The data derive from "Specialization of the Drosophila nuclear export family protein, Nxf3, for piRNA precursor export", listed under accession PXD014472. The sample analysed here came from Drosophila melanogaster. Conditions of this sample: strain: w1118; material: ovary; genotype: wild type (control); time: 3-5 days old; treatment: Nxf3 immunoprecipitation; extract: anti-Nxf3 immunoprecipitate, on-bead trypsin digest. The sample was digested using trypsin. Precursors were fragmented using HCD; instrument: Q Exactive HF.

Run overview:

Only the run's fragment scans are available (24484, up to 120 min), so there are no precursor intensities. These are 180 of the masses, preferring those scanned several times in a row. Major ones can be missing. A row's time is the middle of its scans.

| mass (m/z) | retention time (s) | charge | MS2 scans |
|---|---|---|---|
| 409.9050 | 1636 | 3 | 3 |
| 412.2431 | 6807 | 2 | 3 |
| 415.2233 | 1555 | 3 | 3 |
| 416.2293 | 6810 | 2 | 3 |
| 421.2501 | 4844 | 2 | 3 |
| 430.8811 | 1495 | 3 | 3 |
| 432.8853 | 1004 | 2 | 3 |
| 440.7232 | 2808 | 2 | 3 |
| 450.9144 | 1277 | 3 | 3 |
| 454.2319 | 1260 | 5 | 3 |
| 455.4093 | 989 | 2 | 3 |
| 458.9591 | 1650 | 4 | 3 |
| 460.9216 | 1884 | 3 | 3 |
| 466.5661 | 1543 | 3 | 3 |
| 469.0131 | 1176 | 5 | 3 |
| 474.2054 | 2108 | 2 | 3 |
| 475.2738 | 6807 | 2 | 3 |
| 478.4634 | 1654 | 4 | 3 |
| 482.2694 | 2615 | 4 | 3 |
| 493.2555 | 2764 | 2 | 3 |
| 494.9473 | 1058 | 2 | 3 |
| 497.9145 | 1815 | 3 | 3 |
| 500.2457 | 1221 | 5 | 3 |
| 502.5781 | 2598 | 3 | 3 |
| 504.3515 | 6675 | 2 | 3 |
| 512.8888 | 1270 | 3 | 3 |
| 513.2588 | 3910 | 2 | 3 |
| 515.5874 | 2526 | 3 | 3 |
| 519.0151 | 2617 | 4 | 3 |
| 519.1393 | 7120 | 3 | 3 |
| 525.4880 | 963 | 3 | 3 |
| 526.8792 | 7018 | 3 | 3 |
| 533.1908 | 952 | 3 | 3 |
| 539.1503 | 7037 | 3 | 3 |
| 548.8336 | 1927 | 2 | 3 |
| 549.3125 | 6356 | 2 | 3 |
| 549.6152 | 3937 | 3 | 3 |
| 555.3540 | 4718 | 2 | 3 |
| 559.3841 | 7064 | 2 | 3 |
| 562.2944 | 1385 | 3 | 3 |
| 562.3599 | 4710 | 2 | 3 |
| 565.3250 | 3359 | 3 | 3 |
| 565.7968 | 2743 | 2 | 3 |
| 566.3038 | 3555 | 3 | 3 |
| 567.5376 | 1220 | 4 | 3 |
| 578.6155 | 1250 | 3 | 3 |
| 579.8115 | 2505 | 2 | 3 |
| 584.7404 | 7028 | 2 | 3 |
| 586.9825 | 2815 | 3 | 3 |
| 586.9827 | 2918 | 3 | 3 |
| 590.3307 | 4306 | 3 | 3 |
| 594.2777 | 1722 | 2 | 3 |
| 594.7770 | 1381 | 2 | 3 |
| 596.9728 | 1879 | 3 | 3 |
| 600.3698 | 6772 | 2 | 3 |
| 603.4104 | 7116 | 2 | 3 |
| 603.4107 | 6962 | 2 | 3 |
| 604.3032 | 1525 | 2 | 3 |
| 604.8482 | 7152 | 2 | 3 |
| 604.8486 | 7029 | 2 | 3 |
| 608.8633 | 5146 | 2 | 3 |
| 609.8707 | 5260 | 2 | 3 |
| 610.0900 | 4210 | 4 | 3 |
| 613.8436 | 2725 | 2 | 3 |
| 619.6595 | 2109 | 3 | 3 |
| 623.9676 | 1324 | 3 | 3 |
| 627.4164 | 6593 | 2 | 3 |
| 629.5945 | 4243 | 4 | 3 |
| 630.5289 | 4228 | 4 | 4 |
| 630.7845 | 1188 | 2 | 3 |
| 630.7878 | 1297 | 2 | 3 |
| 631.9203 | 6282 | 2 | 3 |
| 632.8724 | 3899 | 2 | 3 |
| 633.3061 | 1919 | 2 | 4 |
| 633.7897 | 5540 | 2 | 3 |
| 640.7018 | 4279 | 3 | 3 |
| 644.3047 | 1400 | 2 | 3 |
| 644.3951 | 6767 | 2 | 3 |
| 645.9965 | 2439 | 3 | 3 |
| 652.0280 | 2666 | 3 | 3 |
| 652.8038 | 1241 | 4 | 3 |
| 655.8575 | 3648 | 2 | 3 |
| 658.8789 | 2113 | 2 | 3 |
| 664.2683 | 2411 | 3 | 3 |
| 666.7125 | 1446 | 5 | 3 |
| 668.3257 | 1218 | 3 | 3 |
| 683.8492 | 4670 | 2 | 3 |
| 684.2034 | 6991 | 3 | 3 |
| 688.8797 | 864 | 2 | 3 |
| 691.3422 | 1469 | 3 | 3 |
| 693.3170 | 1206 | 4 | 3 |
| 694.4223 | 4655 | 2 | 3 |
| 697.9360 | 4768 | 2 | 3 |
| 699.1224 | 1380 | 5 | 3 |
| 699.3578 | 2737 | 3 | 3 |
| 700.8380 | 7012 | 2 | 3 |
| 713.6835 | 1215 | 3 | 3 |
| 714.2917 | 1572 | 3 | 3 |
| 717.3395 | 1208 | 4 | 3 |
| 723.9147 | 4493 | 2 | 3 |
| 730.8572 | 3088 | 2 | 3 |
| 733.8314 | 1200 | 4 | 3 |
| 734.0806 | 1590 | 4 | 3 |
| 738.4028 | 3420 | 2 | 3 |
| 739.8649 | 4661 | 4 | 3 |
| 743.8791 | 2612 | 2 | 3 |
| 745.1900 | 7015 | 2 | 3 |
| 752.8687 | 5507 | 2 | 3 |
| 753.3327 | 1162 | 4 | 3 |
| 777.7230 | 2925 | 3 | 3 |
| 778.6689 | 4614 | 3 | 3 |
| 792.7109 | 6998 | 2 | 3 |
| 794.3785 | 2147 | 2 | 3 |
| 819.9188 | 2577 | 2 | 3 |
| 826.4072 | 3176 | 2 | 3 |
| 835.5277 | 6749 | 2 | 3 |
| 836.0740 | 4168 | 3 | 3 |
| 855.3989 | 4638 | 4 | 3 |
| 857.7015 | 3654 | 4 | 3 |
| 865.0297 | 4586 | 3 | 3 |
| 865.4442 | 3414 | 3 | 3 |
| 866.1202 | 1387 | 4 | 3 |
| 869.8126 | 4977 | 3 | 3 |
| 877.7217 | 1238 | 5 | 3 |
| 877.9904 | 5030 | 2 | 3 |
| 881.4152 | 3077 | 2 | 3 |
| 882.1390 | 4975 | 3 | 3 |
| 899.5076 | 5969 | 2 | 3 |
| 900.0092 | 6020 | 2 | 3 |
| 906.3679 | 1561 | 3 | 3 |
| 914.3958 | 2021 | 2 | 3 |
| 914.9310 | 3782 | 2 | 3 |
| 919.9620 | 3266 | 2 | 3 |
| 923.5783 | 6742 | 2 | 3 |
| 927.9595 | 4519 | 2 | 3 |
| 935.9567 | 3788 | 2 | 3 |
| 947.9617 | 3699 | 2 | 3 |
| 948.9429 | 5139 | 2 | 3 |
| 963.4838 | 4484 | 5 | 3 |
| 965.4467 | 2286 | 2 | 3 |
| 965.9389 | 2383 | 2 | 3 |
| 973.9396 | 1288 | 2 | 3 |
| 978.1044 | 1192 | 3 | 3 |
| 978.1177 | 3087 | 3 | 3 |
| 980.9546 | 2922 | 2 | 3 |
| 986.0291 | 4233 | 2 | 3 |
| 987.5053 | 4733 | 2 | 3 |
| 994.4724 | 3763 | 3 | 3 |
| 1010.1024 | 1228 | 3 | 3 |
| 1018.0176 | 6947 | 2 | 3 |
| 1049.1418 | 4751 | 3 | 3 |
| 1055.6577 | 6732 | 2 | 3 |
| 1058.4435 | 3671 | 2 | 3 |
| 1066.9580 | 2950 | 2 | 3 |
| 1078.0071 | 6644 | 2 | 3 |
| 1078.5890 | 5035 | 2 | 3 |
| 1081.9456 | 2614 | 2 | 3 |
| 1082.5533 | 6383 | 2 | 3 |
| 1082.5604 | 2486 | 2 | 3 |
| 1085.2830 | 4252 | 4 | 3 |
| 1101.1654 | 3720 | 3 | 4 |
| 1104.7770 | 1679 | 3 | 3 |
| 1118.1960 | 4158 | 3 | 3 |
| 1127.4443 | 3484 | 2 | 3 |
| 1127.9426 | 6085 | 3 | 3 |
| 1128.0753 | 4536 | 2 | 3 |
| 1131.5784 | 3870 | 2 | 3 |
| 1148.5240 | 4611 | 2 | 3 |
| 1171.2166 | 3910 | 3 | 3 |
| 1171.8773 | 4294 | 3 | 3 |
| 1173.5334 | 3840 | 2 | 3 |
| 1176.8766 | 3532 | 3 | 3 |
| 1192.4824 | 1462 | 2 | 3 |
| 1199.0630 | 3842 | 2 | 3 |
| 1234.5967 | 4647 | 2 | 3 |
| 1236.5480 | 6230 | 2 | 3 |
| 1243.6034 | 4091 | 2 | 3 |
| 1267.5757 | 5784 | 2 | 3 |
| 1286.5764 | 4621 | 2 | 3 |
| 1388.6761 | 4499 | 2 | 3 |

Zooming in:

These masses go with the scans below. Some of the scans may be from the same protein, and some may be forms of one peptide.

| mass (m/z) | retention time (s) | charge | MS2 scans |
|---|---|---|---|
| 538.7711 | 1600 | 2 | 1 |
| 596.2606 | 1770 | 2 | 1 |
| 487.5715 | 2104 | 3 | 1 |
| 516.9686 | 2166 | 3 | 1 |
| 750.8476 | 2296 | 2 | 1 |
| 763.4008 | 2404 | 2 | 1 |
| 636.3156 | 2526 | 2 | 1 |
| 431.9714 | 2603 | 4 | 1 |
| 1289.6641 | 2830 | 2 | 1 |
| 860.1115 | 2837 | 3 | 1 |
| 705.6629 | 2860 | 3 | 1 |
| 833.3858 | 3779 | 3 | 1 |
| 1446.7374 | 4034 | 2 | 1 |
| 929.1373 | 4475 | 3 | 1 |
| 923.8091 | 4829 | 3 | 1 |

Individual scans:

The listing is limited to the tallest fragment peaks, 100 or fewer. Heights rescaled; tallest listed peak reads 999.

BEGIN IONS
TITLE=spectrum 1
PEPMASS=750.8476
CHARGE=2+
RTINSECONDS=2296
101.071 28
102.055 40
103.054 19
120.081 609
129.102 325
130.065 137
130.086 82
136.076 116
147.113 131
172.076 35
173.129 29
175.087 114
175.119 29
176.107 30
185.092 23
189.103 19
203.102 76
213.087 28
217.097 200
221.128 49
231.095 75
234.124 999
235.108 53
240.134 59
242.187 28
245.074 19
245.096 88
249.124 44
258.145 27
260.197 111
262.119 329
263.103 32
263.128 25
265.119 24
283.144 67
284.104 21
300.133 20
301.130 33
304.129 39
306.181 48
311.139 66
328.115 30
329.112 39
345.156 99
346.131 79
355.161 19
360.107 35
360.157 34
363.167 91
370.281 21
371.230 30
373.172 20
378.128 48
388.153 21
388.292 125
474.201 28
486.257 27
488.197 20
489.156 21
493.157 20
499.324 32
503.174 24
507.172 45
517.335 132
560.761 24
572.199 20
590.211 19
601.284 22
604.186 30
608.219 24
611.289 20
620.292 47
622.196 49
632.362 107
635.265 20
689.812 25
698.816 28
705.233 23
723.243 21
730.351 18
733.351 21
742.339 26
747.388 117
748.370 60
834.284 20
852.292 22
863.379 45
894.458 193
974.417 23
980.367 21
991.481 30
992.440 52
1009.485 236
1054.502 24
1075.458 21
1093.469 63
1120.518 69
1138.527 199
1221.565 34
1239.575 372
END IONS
Fragment matches: 147.113 -> y1 | 260.197 -> y2 | 388.292 -> y3 | 517.335 -> y4 | 632.362 -> y5 | 747.388 -> y6 | 894.458 -> y7 | 1009.485 -> y8 | 1138.527 -> y9 | 1239.575 -> y10 | 620.292 -> y10²⁺ | 262.119 -> b2 | 363.167 -> b3 | 129.102 -> y1-H2O | 130.086 -> y1-NH3 | 242.187 -> y2-H2O | 370.281 -> y3-H2O | 499.324 -> y4-H2O | 991.481 -> y8-H2O | 1120.518 -> y9-H2O | 560.761 -> y9-H2O²⁺ | 1221.565 -> y10-H2O | 611.289 -> y10-H2O²⁺ | 345.156 -> b3-H2O | 474.201 -> b4-H2O | 590.211 -> b5-NH3 | 234.124 -> a2 | 742.339 -> parent-NH3²⁺ | 203.102 -> internal TE-CO | 213.087 -> internal TE-H2O | 221.128 -> internal FT-CO | 231.095 -> internal TE | 235.108 -> internal DF-CO | 240.134 -> internal EK-H2O | 249.124 -> internal FT | 258.145 -> internal EK | 263.103 -> internal DF | 355.161 -> internal DEK-H2O | 371.230 -> internal EKL | 373.172 -> internal DEK | 378.128 -> internal DFD | 486.257 -> internal DEKL | 488.197 -> internal DDEK | 493.157 -> internal DFDD | 507.172 -> internal EDFD | 102.055 -> imm(E) | 120.081 -> imm(F)
Interpretation: NFTEDFDDEKLK (almost certain, 99%)
Source protein: Polyadenylate-binding protein (pAbp, P21187)

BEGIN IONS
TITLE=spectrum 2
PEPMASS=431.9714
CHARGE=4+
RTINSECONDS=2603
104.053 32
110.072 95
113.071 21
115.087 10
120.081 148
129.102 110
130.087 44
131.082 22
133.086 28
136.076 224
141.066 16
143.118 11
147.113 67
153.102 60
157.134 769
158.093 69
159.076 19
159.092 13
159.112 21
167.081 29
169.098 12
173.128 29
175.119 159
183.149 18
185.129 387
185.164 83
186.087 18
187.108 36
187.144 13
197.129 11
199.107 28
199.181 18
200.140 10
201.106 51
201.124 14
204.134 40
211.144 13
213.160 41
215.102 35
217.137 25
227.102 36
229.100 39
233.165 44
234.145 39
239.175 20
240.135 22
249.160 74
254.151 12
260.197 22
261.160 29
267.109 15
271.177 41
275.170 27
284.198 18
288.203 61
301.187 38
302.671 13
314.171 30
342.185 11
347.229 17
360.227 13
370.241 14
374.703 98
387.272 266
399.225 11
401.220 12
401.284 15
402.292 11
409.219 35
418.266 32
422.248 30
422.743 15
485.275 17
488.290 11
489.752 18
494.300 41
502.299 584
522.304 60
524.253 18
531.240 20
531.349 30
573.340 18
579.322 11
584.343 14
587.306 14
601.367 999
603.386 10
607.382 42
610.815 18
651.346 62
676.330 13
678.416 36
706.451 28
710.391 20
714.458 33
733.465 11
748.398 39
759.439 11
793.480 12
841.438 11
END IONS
Fragment matches: 147.113 -> y1 | 204.134 -> y2 | 275.170 -> y3 | 502.299 -> y5 | 573.340 -> y6 | 710.391 -> y7 | 841.438 -> y8 | 489.752 -> y9²⁺ | 610.815 -> y11²⁺ | 676.330 -> y12²⁺ | 129.102 -> y1-H2O | 130.087 -> y1-NH3 | 187.108 -> y2-NH3 | 485.275 -> y5-NH3 | 249.160 -> a2 | 342.185 -> internal PMI | 104.053 -> imm(M) | 110.072 -> imm(H) | 136.076 -> imm(Y)
Interpretation: LYPMIEHMHANLAGK (almost certain, 99%)
Source protein: Polyadenylate-binding protein (pAbp, P21187)

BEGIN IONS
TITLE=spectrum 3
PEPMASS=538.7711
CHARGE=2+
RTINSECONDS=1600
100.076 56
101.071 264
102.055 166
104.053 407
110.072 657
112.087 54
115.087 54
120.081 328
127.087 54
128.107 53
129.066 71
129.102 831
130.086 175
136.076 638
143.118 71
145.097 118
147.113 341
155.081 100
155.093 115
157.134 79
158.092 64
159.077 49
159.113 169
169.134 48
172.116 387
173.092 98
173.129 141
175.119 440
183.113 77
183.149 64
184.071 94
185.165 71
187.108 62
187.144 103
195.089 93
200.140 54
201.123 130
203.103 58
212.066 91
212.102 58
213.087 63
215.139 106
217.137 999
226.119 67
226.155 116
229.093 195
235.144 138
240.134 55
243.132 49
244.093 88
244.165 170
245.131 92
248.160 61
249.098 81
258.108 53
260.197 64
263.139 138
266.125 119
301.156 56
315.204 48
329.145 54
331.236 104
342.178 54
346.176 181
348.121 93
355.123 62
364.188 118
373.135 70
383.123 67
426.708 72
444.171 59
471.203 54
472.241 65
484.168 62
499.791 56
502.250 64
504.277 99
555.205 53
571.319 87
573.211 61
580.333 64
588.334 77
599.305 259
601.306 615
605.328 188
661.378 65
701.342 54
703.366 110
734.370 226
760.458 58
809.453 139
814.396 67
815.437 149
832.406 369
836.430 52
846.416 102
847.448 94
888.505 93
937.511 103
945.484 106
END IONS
Fragment matches: 147.113 -> y1 | 260.197 -> y2 | 331.236 -> y3 | 588.334 -> y5 | 703.366 -> y6 | 832.406 -> y7 | 945.484 -> y8 | 245.131 -> b2 | 129.102 -> y1-H2O | 130.086 -> y1-NH3 | 571.319 -> y5-NH3 | 814.396 -> y7-H2O | 217.137 -> a2 | 346.176 -> a3 | 329.145 -> internal QEA | 355.123 -> internal EDQ-H2O | 373.135 -> internal EDQ | 444.171 -> internal DQEA | 101.071 -> imm(Q) | 102.055 -> imm(E) | 104.053 -> imm(M)
Interpretation: MIEDQEALK (highly likely, 95%)
Source protein: Polyadenylate-binding protein (pAbp, P21187)

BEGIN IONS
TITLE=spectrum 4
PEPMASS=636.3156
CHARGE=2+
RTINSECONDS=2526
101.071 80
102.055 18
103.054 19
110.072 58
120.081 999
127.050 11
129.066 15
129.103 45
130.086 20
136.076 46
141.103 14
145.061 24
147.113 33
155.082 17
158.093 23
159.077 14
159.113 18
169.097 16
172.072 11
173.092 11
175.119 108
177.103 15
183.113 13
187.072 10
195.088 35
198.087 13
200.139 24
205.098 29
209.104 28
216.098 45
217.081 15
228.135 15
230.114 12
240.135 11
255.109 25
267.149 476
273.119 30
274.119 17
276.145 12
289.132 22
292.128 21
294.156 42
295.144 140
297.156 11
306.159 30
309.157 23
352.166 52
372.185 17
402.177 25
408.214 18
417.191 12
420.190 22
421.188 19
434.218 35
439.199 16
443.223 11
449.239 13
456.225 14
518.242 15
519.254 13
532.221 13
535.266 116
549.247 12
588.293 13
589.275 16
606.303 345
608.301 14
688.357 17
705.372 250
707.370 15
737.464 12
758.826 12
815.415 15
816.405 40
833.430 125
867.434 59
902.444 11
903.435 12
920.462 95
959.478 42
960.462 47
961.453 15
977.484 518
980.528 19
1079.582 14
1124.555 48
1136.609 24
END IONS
Fragment matches: 175.119 -> y1 | 306.159 -> y2 | 434.218 -> y3 | 535.266 -> y4 | 606.303 -> y5 | 705.372 -> y6 | 833.430 -> y7 | 920.462 -> y8 | 977.484 -> y9 | 1124.555 -> y10 | 295.144 -> b2 | 352.166 -> b3 | 439.199 -> b4 | 158.093 -> y1-NH3 | 289.132 -> y2-NH3 | 417.191 -> y3-NH3 | 518.242 -> y4-NH3 | 588.293 -> y5-H2O | 589.275 -> y5-NH3 | 815.415 -> y7-H2O | 816.405 -> y7-NH3 | 408.214 -> y7-H2O²⁺ | 902.444 -> y8-H2O | 903.435 -> y8-NH3 | 959.478 -> y9-H2O | 960.462 -> y9-NH3 | 421.188 -> b4-H2O | 549.247 -> b5-H2O | 267.149 -> a2 | 127.050 -> internal GS-H2O | 145.061 -> internal GS | 155.082 -> internal AT-H2O | 173.092 -> internal AT | 177.103 -> internal FG-CO | 198.087 -> internal SQ-H2O | 200.139 -> internal QV-CO | 205.098 -> internal FG | 216.098 -> internal SQ | 228.135 -> internal QV | 230.114 -> internal TQ | 255.109 -> internal GSQ-H2O | 273.119 -> internal GSQ | 274.119 -> internal FGS-H2O | 292.128 -> internal FGS | 372.185 -> internal GSQV | 420.190 -> internal FGSQ | 101.071 -> imm(Q) | 120.081 -> imm(F)
Interpretation: FFGSQVATQMR (almost certain, 99%)
Source protein: Polyadenylate-binding protein (pAbp, P21187)

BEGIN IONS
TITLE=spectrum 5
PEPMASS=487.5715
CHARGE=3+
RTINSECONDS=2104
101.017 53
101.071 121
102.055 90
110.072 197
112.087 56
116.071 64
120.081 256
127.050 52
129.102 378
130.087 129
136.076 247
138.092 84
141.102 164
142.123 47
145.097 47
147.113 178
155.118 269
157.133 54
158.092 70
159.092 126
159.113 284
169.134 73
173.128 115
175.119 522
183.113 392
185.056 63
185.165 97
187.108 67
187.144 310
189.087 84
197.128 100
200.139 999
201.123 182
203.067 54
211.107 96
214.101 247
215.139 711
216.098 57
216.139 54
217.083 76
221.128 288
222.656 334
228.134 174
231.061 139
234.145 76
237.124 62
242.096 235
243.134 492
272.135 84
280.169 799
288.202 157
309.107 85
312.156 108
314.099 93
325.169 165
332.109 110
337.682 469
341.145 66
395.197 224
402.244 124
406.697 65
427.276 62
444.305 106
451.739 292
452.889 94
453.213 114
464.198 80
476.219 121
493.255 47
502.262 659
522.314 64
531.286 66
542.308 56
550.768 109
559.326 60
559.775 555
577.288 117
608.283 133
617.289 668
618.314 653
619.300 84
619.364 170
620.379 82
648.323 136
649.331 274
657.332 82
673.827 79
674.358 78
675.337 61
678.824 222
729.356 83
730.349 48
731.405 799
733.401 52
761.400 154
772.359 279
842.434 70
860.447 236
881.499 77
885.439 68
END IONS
Fragment matches: 175.119 -> y1 | 288.202 -> y2 | 444.305 -> y3 | 222.656 -> y3²⁺ | 559.326 -> y4 | 280.169 -> y4²⁺ | 674.358 -> y5 | 337.682 -> y5²⁺ | 395.197 -> y6²⁺ | 451.739 -> y7²⁺ | 502.262 -> y8²⁺ | 559.775 -> y9²⁺ | 617.289 -> y10²⁺ | 673.827 -> y11²⁺ | 228.134 -> b2 | 158.092 -> y1-NH3 | 427.276 -> y3-NH3 | 542.308 -> y4-NH3 | 657.332 -> y5-NH3 | 772.359 -> y6-NH3 | 885.439 -> y7-NH3 | 493.255 -> y8-H2O²⁺ | 550.768 -> y9-H2O²⁺ | 608.283 -> y10-H2O²⁺ | 211.107 -> b2-NH3 | 200.139 -> a2 | 314.099 -> internal DDT-H2O | 332.109 -> internal DDT | 112.087 -> imm(R-NH3)
Interpretation: NLDDTIDDDRLR (almost certain, 99%)
Source protein: Polyadenylate-binding protein (pAbp, P21187)
Further peaks fit a co-eluting peptide: IEISELNR (2+, m/z 487.27): 243.134 -> b2 | 402.244 -> y3 | 531.286 -> y4 | 731.405 -> y6 | 860.447 -> y7

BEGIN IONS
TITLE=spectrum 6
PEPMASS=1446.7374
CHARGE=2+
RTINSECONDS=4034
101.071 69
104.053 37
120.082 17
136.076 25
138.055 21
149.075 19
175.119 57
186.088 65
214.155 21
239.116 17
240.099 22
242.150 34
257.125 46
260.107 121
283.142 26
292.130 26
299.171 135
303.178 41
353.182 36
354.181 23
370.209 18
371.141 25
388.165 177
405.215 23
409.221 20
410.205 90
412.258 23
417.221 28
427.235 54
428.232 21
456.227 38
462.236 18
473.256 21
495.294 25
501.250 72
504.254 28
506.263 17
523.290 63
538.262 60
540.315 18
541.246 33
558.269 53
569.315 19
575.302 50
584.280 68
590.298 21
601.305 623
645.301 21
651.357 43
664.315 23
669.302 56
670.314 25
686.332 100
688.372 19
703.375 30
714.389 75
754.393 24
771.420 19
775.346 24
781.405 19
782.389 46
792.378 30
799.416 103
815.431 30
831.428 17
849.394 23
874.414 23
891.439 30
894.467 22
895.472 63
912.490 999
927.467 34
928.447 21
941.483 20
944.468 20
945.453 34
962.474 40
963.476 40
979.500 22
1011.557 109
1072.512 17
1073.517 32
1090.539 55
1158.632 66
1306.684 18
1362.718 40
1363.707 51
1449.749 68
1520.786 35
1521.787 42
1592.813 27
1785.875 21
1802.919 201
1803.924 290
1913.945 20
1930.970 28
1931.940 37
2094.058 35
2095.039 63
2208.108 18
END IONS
Fragment matches: 175.119 -> y1 | 303.178 -> y2 | 417.221 -> y3 | 504.254 -> y4 | 601.305 -> y5 | 714.389 -> y6 | 815.431 -> y7 | 912.490 -> y8 | 1011.557 -> y9 | 1158.632 -> y10 | 1362.718 -> y12 | 1449.749 -> y13 | 1520.786 -> y14 | 1802.919 -> y17 | 1930.970 -> y18 | 2094.058 -> y19 | 260.107 -> b2 | 388.165 -> b3 | 501.250 -> b4 | 558.269 -> b5 | 686.332 -> b6 | 799.416 -> b7 | 962.474 -> b8 | 1090.539 -> b9 | 584.280 -> y5-NH3 | 895.472 -> y8-NH3 | 1785.875 -> y17-NH3 | 1913.945 -> y18-NH3 | 371.141 -> b3-NH3 | 541.246 -> b5-NH3 | 669.302 -> b6-NH3 | 781.405 -> b7-H2O | 782.389 -> b7-NH3 | 944.468 -> b8-H2O | 945.453 -> b8-NH3 | 1073.517 -> b9-NH3 | 473.256 -> a4 | 771.420 -> a7 | 186.088 -> internal GQ | 214.155 -> internal QL-CO | 242.150 -> internal QL | 257.125 -> internal QQ | 283.142 -> internal PNA | 292.130 -> internal YQ | 299.171 -> internal QLG | 370.209 -> internal QQL | 405.215 -> internal QIY | 412.258 -> internal LGQI | 462.236 -> internal GQIY | 101.071 -> imm(Q) | 104.053 -> imm(M) | 120.082 -> imm(F) | 136.076 -> imm(Y) | 963.476 -> b8 13C | 1521.787 -> y14 13C | 1803.924 -> y17 13C
Interpretation: MQQLGQIYQPNAASGFFVPTLPSNQR (almost certain, 99%)
Source protein: Polyadenylate-binding protein (pAbp, P21187)

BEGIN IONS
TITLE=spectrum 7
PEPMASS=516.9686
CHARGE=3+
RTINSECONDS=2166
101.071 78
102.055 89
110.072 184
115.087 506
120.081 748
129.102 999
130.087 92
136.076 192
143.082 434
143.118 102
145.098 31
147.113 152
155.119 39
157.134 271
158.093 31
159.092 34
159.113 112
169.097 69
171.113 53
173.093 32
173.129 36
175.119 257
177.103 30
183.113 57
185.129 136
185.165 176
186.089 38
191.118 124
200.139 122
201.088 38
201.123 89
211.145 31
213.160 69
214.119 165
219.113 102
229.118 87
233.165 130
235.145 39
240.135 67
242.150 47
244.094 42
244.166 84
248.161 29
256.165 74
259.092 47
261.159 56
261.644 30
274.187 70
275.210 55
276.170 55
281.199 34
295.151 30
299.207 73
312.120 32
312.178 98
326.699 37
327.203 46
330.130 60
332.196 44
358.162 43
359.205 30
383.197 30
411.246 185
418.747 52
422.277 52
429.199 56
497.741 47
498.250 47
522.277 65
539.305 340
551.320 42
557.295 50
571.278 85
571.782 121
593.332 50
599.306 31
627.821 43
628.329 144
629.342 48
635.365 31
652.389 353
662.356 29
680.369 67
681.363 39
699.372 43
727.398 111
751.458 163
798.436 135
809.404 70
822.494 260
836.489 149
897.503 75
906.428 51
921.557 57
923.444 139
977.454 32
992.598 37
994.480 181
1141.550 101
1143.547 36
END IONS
Fragment matches: 175.119 -> y1 | 312.178 -> y2 | 411.246 -> y3 | 539.305 -> y4 | 652.389 -> y5 | 326.699 -> y5²⁺ | 751.458 -> y6 | 822.494 -> y7 | 921.557 -> y8 | 992.598 -> y9 | 200.139 -> b2 | 299.207 -> b3 | 557.295 -> b5 | 628.329 -> b6 | 727.398 -> b7 | 798.436 -> b8 | 897.503 -> b9 | 158.093 -> y1-NH3 | 295.151 -> y2-NH3 | 522.277 -> y4-NH3 | 261.644 -> y4-NH3²⁺ | 635.365 -> y5-NH3 | 183.113 -> b2-NH3 | 281.199 -> b3-H2O | 242.150 -> internal AVA | 312.120 -> internal EEA-H2O | 330.130 -> internal EEA | 358.162 -> internal VEE | 429.199 -> internal VEEA | 101.071 -> imm(Q) | 102.055 -> imm(E) | 110.072 -> imm(H)
Interpretation: AKVEEAVAVLQVHR (almost certain, 99%)
Source protein: Polyadenylate-binding protein (pAbp, P21187)

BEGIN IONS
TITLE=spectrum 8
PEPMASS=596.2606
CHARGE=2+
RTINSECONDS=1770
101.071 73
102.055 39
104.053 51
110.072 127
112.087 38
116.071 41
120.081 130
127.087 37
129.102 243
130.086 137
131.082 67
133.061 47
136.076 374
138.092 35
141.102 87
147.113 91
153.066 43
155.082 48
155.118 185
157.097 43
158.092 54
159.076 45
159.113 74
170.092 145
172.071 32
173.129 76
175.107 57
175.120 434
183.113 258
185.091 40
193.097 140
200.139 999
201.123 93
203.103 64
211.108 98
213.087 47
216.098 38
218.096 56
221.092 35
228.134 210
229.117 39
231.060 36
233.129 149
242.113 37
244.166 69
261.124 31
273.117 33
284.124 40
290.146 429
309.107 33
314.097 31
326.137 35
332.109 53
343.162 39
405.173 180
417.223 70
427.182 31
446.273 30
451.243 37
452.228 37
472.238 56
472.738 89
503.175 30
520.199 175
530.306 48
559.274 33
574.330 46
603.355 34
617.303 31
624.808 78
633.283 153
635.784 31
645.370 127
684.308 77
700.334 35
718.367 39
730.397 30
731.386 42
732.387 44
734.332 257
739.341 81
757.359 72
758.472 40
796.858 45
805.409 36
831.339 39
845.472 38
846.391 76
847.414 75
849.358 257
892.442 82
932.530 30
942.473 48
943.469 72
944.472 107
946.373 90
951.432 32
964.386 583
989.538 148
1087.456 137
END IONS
Compared with scan 5, this peptide measures about 269.19 Da lighter. The peaks in common include that scan's b2 and y1. Moved by the same mass: that scan's y4 to 290.146 (y2 here), y5 to 405.173 (y3 here).
Fragment matches: 175.120 -> y1 | 290.146 -> y2 | 405.173 -> y3 | 520.199 -> y4 | 633.283 -> y5 | 734.332 -> y6 | 849.358 -> y7 | 964.386 -> y8 | 228.134 -> b2 | 343.162 -> b3 | 158.092 -> y1-NH3 | 273.117 -> y2-NH3 | 503.175 -> y4-NH3 | 946.373 -> y8-H2O | 211.108 -> b2-NH3 | 326.137 -> b3-NH3 | 200.139 -> a2 | 201.123 -> internal LD-CO | 229.117 -> internal LD | 231.060 -> internal DD | 314.097 -> internal DDT-H2O | 332.109 -> internal DDT | 112.087 -> imm(R-NH3)
Interpretation: NLDDTIDDDR (almost certain, 99%)
Source protein: Polyadenylate-binding protein (pAbp, P21187)

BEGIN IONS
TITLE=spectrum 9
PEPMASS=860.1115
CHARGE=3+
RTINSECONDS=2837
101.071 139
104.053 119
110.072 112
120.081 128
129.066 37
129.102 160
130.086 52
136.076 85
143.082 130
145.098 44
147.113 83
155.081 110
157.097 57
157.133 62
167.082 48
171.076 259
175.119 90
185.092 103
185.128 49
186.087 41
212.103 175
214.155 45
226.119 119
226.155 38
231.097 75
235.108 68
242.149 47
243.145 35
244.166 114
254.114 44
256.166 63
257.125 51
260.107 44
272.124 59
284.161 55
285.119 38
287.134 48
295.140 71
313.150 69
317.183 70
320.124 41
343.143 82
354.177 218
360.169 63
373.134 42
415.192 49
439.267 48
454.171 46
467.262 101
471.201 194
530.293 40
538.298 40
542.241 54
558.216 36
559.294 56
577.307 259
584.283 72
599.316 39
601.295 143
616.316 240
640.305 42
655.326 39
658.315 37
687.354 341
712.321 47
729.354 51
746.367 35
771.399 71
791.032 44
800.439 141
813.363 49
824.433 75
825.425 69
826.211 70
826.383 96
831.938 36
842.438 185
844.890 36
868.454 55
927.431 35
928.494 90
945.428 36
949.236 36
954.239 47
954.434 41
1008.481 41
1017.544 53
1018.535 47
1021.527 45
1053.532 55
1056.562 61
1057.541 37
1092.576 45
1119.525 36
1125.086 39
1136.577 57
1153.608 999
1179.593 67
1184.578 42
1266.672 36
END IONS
Fragment matches: 175.119 -> y1 | 559.294 -> y5 | 616.316 -> y6 | 687.354 -> y7 | 800.439 -> y8 | 928.494 -> y9 | 1056.562 -> y11 | 1153.608 -> y12 | 577.307 -> y12²⁺ | 185.128 -> b2 | 599.316 -> b6 | 771.399 -> b8 | 842.438 -> b9 | 1053.532 -> b11 | 1184.578 -> b12 | 1136.577 -> y12-NH3 | 824.433 -> b9-H2O | 157.133 -> a2 | 186.087 -> internal AGG | 226.119 -> internal PGA | 242.149 -> internal IAG | 257.125 -> internal GAQ | 287.134 -> internal TGQ | 343.143 -> internal PNM | 354.177 -> internal AAPN | 415.192 -> internal TGQQ | 467.262 -> internal PGAQI | 471.201 -> internal PNMQ | 538.298 -> internal PGAQIA | 584.283 -> internal PNMQI | 101.071 -> imm(Q) | 104.053 -> imm(M)
Interpretation: AITGQQTAAPNMQIPGAQIAGGAQQR (almost certain, 99%)
Source protein: Polyadenylate-binding protein (pAbp, P21187)

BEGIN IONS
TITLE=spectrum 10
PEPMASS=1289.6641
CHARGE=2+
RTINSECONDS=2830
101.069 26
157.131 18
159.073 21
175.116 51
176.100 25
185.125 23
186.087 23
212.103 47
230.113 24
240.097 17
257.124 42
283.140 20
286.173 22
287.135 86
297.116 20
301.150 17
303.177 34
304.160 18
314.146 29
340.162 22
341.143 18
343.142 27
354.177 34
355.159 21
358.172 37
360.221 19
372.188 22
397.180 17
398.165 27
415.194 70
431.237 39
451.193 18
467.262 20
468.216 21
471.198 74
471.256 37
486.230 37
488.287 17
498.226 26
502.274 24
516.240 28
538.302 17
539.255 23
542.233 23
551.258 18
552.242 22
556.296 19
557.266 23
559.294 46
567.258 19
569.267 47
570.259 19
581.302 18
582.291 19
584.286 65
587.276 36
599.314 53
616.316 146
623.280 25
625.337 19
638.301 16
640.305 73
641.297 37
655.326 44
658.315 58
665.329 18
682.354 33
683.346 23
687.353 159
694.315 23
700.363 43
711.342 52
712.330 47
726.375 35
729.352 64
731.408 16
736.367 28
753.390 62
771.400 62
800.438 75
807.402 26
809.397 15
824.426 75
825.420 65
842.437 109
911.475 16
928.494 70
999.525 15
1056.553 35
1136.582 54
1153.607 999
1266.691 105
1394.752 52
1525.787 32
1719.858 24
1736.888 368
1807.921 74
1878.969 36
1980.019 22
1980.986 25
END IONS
Same neutral mass as scan 9, in a different charge state and at about the same time. Shared peaks include that scan's b9, y5, y6, y7, y8, y9, y11 and y12.
Fragment matches: 303.177 -> y2 | 431.237 -> y3 | 502.274 -> y4 | 559.294 -> y5 | 616.316 -> y6 | 687.353 -> y7 | 800.438 -> y8 | 928.494 -> y9 | 999.525 -> y10 | 1056.553 -> y11 | 1153.607 -> y12 | 1266.691 -> y13 | 1394.752 -> y14 | 1525.787 -> y15 | 1736.888 -> y17 | 1807.921 -> y18 | 1878.969 -> y19 | 1980.019 -> y20 | 286.173 -> b3 | 471.256 -> b5 | 599.314 -> b6 | 700.363 -> b7 | 771.400 -> b8 | 842.437 -> b9 | 911.475 -> y9-NH3 | 1136.582 -> y12-NH3 | 625.337 -> y13-NH3²⁺ | 1719.858 -> y17-NH3 | 581.302 -> b6-H2O | 582.291 -> b6-NH3 | 682.354 -> b7-H2O | 753.390 -> b8-H2O | 824.426 -> b9-H2O | 186.087 -> internal GQ | 212.103 -> internal PN | 230.113 -> internal QT | 257.124 -> internal QQ | 283.140 -> internal APN | 287.135 -> internal TGQ | 301.150 -> internal QTA | 314.146 -> internal GQQ | 340.162 -> internal QQT-H2O | 343.142 -> internal PNM | 354.177 -> internal AAPN | 358.172 -> internal QQT | 372.188 -> internal QTAA | 415.194 -> internal TGQQ | 467.262 -> internal PGAQI | 471.198 -> internal PNMQ | 538.302 -> internal PGAQIA | 584.286 -> internal PNMQI
Interpretation: AITGQQTAAPNMQIPGAQIAGGAQQR (almost certain, 99%)
Source protein: Polyadenylate-binding protein (pAbp, P21187)

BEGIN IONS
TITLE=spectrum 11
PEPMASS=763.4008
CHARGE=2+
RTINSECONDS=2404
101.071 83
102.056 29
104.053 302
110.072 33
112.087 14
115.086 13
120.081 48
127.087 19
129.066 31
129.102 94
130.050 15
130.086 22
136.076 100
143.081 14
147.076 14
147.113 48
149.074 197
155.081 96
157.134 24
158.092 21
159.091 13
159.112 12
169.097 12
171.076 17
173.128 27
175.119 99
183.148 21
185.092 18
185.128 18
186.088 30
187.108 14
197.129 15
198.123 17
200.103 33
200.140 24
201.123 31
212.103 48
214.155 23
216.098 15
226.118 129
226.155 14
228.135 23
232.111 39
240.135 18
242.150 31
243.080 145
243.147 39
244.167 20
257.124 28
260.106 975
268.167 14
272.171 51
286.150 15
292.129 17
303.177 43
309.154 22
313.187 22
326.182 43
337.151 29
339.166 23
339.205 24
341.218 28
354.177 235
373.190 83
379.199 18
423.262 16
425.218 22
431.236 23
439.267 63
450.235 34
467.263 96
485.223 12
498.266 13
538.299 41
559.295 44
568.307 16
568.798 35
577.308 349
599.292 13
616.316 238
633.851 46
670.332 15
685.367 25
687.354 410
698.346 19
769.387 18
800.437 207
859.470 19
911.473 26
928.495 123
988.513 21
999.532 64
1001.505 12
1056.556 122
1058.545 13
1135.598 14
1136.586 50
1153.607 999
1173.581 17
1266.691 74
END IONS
Compared with scan 9, this peptide measures about 1052.53 Da lighter. The peaks in common include that scan's y5, y6, y7, y8, y9, y11, y12 and y12²⁺.
Fragment matches: 175.119 -> y1 | 303.177 -> y2 | 431.236 -> y3 | 559.295 -> y5 | 616.316 -> y6 | 687.354 -> y7 | 800.437 -> y8 | 928.495 -> y9 | 999.532 -> y10 | 1056.556 -> y11 | 1153.607 -> y12 | 577.308 -> y12²⁺ | 1266.691 -> y13 | 633.851 -> y13²⁺ | 260.106 -> b2 | 373.190 -> b3 | 158.092 -> y1-NH3 | 286.150 -> y2-NH3 | 599.292 -> y6-NH3 | 670.332 -> y7-NH3 | 911.473 -> y9-NH3 | 1136.586 -> y12-NH3 | 568.798 -> y12-NH3²⁺ | 243.080 -> b2-NH3 | 232.111 -> a2 | 127.087 -> internal PG-CO | 129.066 -> internal GA | 155.081 -> internal PG | 157.134 -> internal IA-CO | 185.128 -> internal IA | 186.088 -> internal AGG | 200.103 -> internal AQ | 214.155 -> internal QI-CO | 226.118 -> internal PGA | 242.150 -> internal QI | 257.124 -> internal QQ | 268.167 -> internal IPG | 313.187 -> internal AQI | 339.205 -> internal QIP | 354.177 -> internal PGAQ | 467.263 -> internal PGAQI | 538.299 -> internal PGAQIA | 101.071 -> imm(Q) | 104.053 -> imm(M) | 112.087 -> imm(R-NH3)
Interpretation: MQIPGAQIAGGAQQR (almost certain, 99%)
Source protein: Polyadenylate-binding protein (pAbp, P21187)

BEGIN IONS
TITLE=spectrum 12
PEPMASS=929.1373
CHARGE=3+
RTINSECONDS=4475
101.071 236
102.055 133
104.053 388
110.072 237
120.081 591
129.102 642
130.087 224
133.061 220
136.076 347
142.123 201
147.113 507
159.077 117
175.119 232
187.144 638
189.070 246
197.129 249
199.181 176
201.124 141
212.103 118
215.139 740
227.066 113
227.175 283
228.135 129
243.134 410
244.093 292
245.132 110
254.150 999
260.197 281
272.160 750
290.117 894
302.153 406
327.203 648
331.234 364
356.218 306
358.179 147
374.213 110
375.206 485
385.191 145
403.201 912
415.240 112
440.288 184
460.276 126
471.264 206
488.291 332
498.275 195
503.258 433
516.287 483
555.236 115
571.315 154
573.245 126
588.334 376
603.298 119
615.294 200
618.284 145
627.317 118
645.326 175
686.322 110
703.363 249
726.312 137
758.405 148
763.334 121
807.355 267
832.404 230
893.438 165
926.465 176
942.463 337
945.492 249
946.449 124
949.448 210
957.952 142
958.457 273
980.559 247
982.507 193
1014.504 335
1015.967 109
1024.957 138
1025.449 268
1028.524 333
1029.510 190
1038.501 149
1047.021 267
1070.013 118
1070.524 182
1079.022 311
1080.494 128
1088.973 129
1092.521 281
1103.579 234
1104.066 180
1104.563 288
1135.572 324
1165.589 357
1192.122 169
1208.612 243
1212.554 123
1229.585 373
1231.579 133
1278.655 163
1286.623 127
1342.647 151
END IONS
Compared with scan 3, this peptide measures about 1708.86 Da heavier. Shared peaks include that scan's y1, y2, y3, y5, y6, y7 and y8.
Fragment matches: 147.113 -> y1 | 260.197 -> y2 | 331.234 -> y3 | 460.276 -> y4 | 588.334 -> y5 | 703.363 -> y6 | 832.404 -> y7 | 945.492 -> y8 | 1092.521 -> y9 | 1229.585 -> y10 | 615.294 -> y10²⁺ | 893.438 -> y15²⁺ | 957.952 -> y16²⁺ | 1014.504 -> y17²⁺ | 1079.022 -> y18²⁺ | 1135.572 -> y19²⁺ | 215.139 -> b2 | 272.160 -> b3 | 403.201 -> b4 | 516.287 -> b5 | 758.405 -> b7 | 129.102 -> y1-H2O | 130.087 -> y1-NH3 | 571.315 -> y5-NH3 | 1028.524 -> y9-CH4SO | 1165.589 -> y10-CH4SO | 1212.554 -> y10-NH3 | 949.448 -> y16-NH3²⁺ | 982.507 -> y17-CH4SO²⁺ | 1047.021 -> y18-CH4SO²⁺ | 1070.013 -> y18-H2O²⁺ | 197.129 -> b2-H2O | 254.150 -> b3-H2O | 385.191 -> b4-H2O | 498.275 -> b5-H2O | 187.144 -> a2 | 375.206 -> a4 | 488.291 -> a5 | 159.077 -> internal TG | 189.070 -> internal GM | 199.181 -> internal LL-CO | 227.175 -> internal LL | 243.134 -> internal LE | 244.093 -> internal EN | 245.132 -> internal ML | 290.117 -> internal TGM | 302.153 -> internal GML | 356.218 -> internal LLE | 415.240 -> internal GMLL | 101.071 -> imm(Q) | 102.055 -> imm(E) | 104.053 -> imm(M) | 110.072 -> imm(H) | 958.457 -> y16²⁺ 13C
Interpretation: ITGMLLEIENSELLHM[Oxidation]IEDQEALK (almost certain, 99%)
Source protein: Polyadenylate-binding protein (pAbp, P21187)

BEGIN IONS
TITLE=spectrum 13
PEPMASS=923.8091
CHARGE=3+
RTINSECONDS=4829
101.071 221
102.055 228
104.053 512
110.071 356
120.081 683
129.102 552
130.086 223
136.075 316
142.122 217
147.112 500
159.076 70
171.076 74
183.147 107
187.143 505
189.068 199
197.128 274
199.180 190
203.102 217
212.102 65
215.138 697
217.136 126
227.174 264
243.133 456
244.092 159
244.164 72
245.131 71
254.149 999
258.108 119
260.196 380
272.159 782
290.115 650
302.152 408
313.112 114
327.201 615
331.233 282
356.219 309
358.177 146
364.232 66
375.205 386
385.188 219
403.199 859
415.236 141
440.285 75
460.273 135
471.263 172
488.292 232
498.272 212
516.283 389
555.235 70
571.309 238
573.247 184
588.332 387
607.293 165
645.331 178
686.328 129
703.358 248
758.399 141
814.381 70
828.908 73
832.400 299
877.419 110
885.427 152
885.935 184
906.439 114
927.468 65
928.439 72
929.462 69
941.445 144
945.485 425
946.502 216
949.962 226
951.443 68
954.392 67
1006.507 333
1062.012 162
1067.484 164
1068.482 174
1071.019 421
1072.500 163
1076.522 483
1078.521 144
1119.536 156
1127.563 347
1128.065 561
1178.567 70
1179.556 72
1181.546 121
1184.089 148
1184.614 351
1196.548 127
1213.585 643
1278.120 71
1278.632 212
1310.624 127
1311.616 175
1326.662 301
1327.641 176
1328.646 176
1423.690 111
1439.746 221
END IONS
Compared with scan 12, the neutral mass is about 15.98 Da lighter. Recurring here: scan 12's y1, y2, y3, y4, y5, y6, y7 and y8. Shifted by that mass, divided by the ion's charge: that scan's y9 to 1076.522, y10 to 1213.585, y10²⁺ to 607.293, y15²⁺ to 885.427, y16²⁺ to 949.962.
Fragment matches: 147.112 -> y1 | 260.196 -> y2 | 331.233 -> y3 | 460.273 -> y4 | 588.332 -> y5 | 703.358 -> y6 | 832.400 -> y7 | 945.485 -> y8 | 1076.522 -> y9 | 1213.585 -> y10 | 607.293 -> y10²⁺ | 1326.662 -> y11 | 1439.746 -> y12 | 885.427 -> y15²⁺ | 949.962 -> y16²⁺ | 1006.507 -> y17²⁺ | 1071.019 -> y18²⁺ | 1127.563 -> y19²⁺ | 1328.646 -> y23²⁺ | 215.138 -> b2 | 272.159 -> b3 | 403.199 -> b4 | 516.283 -> b5 | 129.102 -> y1-H2O | 130.086 -> y1-NH3 | 571.309 -> y5-NH3 | 686.328 -> y6-NH3 | 927.468 -> y8-H2O | 1196.548 -> y10-NH3 | 941.445 -> y16-NH3²⁺ | 1062.012 -> y18-H2O²⁺ | 197.128 -> b2-H2O | 254.149 -> b3-H2O | 385.188 -> b4-H2O | 498.272 -> b5-H2O | 187.143 -> a2 | 244.164 -> a3 | 375.205 -> a4 | 159.076 -> internal TG | 189.068 -> internal GM | 199.180 -> internal LL-CO | 217.136 -> internal ML-CO | 227.174 -> internal LL | 243.133 -> internal LE | 244.092 -> internal EN | 245.131 -> internal ML | 258.108 -> internal QE | 290.115 -> internal TGM | 302.152 -> internal GML | 356.219 -> internal LLE | 364.232 -> internal LLH | 415.236 -> internal GMLL | 101.071 -> imm(Q) | 102.055 -> imm(E) | 104.053 -> imm(M) | 110.071 -> imm(H) | 885.935 -> y15²⁺ 13C | 1128.065 -> y19²⁺ 13C
Interpretation: ITGMLLEIENSELLHMIEDQEALK (almost certain, 99%)
Source protein: Polyadenylate-binding protein (pAbp, P21187)

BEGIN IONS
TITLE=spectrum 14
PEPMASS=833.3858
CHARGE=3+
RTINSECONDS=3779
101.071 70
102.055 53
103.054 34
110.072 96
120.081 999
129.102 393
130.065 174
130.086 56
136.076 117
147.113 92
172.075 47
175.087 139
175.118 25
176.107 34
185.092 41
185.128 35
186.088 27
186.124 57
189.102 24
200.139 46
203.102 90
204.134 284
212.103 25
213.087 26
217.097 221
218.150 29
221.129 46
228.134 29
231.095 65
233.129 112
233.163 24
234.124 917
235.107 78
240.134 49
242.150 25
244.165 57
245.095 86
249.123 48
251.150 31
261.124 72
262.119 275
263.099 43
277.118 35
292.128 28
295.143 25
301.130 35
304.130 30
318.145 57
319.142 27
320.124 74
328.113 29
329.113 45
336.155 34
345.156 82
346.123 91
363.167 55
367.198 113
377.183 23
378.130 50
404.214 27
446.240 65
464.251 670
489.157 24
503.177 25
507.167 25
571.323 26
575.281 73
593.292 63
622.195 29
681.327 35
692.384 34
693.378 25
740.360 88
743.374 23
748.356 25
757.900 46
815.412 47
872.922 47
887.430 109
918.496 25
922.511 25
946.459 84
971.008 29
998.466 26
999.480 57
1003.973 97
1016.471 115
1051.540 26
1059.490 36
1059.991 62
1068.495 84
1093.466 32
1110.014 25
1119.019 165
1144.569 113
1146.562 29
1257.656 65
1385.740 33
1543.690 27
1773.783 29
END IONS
Relative to scan 1, the neutral mass is about 997.45 Da heavier. Recurring here: scan 1's b2, b3 and y1. Moved by the same mass, divided by the ion's charge: scan 1's y2 to 1257.656 (y10 here), y3 to 1385.740 (y11 here), y10²⁺ to 1119.019 (y18²⁺ here).
Fragment matches: 147.113 -> y1 | 204.134 -> y2 | 367.198 -> y3 | 464.251 -> y4 | 593.292 -> y5 | 740.360 -> y6 | 887.430 -> y7 | 1016.471 -> y8 | 1144.569 -> y9 | 1257.656 -> y10 | 1385.740 -> y11 | 693.378 -> y11²⁺ | 757.900 -> y12²⁺ | 815.412 -> y13²⁺ | 872.922 -> y14²⁺ | 946.459 -> y15²⁺ | 1003.973 -> y16²⁺ | 1068.495 -> y17²⁺ | 1119.019 -> y18²⁺ | 262.119 -> b2 | 363.167 -> b3 | 129.102 -> y1-H2O | 130.086 -> y1-NH3 | 186.124 -> y2-H2O | 446.240 -> y4-H2O | 575.281 -> y5-H2O | 998.466 -> y8-H2O | 1059.490 -> y17-H2O²⁺ | 1059.991 -> y17-NH3²⁺ | 1110.014 -> y18-H2O²⁺ | 245.095 -> b2-NH3 | 345.156 -> b3-H2O | 234.124 -> a2 | 221.129 -> internal FT-CO | 233.129 -> internal PY-CO | 249.123 -> internal FT | 261.124 -> internal PY | 277.118 -> internal EF | 295.143 -> internal FF | 318.145 -> internal PYG | 328.113 -> internal TED-H2O | 346.123 -> internal TED | 378.130 -> internal DFD | 102.055 -> imm(E) | 120.081 -> imm(F) | 136.076 -> imm(Y)
Interpretation: NFTEDFDDEKLKEFFEPYGK (almost certain, 99%)
Source protein: Polyadenylate-binding protein (pAbp, P21187)

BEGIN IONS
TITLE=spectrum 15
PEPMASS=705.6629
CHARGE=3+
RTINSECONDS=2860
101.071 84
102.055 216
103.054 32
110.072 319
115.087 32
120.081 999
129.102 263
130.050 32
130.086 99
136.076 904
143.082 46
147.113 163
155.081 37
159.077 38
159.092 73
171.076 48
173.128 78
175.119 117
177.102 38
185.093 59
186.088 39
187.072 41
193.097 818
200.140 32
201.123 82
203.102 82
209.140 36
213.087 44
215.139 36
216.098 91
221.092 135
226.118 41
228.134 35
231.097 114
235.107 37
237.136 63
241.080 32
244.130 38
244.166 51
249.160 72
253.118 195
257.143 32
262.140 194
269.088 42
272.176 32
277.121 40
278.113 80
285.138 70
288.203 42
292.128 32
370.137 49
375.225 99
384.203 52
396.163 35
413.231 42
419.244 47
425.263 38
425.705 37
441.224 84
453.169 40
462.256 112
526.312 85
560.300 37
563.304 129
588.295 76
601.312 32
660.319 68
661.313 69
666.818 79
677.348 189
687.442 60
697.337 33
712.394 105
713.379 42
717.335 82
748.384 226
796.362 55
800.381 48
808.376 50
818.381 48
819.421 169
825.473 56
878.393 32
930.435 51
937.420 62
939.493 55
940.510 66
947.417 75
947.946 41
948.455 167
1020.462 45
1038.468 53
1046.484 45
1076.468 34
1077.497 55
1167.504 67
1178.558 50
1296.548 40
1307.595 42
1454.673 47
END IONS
Fragment matches: 147.113 -> y1 | 262.140 -> y2 | 375.225 -> y3 | 462.256 -> y4 | 563.304 -> y5 | 677.348 -> y6 | 748.384 -> y7 | 819.421 -> y8 | 948.455 -> y9 | 1077.497 -> y10 | 1178.558 -> y11 | 1307.595 -> y12 | 1454.673 -> y13 | 796.362 -> y14²⁺ | 947.946 -> y17²⁺ | 221.092 -> b2 | 278.113 -> b3 | 661.313 -> b6 | 808.376 -> b7 | 937.420 -> b8 | 1038.468 -> b9 | 1167.504 -> b10 | 1296.548 -> b11 | 129.102 -> y1-H2O | 130.086 -> y1-NH3 | 244.130 -> y2-H2O | 660.319 -> y6-NH3 | 1020.462 -> b9-H2O | 193.097 -> a2 | 115.087 -> internal AA-CO | 143.082 -> internal AA | 173.128 -> internal SI-CO | 186.088 -> internal AN | 201.123 -> internal SI | 203.102 -> internal ET-CO | 209.140 -> internal VH-CO | 213.087 -> internal ET-H2O | 216.098 -> internal NT | 231.097 -> internal ET | 237.136 -> internal VH | 277.121 -> internal FE | 384.203 -> internal FVH | 441.224 -> internal GFVH | 102.055 -> imm(E) | 110.072 -> imm(H) | 120.081 -> imm(F) | 136.076 -> imm(Y)
Interpretation: GYGFVHFETEEAANTSIDK (almost certain, 99%)
Source protein: Polyadenylate-binding protein (pAbp, P21187)

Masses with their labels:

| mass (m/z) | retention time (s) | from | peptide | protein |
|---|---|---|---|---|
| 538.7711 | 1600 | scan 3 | MIEDQEALK | pAbp |
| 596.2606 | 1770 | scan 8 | NLDDTIDDDR | pAbp |
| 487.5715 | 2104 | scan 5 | NLDDTIDDDRLR | pAbp |
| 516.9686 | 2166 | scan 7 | AKVEEAVAVLQVHR | pAbp |
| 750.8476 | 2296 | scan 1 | NFTEDFDDEKLK | pAbp |
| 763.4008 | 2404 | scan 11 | MQIPGAQIAGGAQQR | pAbp |
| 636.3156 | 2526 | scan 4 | FFGSQVATQMR | pAbp |
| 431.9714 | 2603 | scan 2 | LYPMIEHMHANLAGK | pAbp |
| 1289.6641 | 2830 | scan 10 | AITGQQTAAPNMQIPGAQIAGGAQQR | pAbp |
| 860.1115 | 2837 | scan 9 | AITGQQTAAPNMQIPGAQIAGGAQQR | pAbp |
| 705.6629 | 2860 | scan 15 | GYGFVHFETEEAANTSIDK | pAbp |
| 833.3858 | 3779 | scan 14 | NFTEDFDDEKLKEFFEPYGK | pAbp |
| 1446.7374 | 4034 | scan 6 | MQQLGQIYQPNAASGFFVPTLPSNQR | pAbp |
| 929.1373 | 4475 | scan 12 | ITGMLLEIENSELLHM[Oxidation]IEDQEALK | pAbp |
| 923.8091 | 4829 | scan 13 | ITGMLLEIENSELLHMIEDQEALK | pAbp |

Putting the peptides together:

- Scans 1, 2, 3, 4, 5, 6, 7, 8, 9, 10, 11, 12, 13, 14 and 15: 13 peptides of Polyadenylate-binding protein (pAbp, P21187). These scans cover residues 131-149, 189-208, 293-304, 385-421, 494-519 and 576-628 of its 634 residues.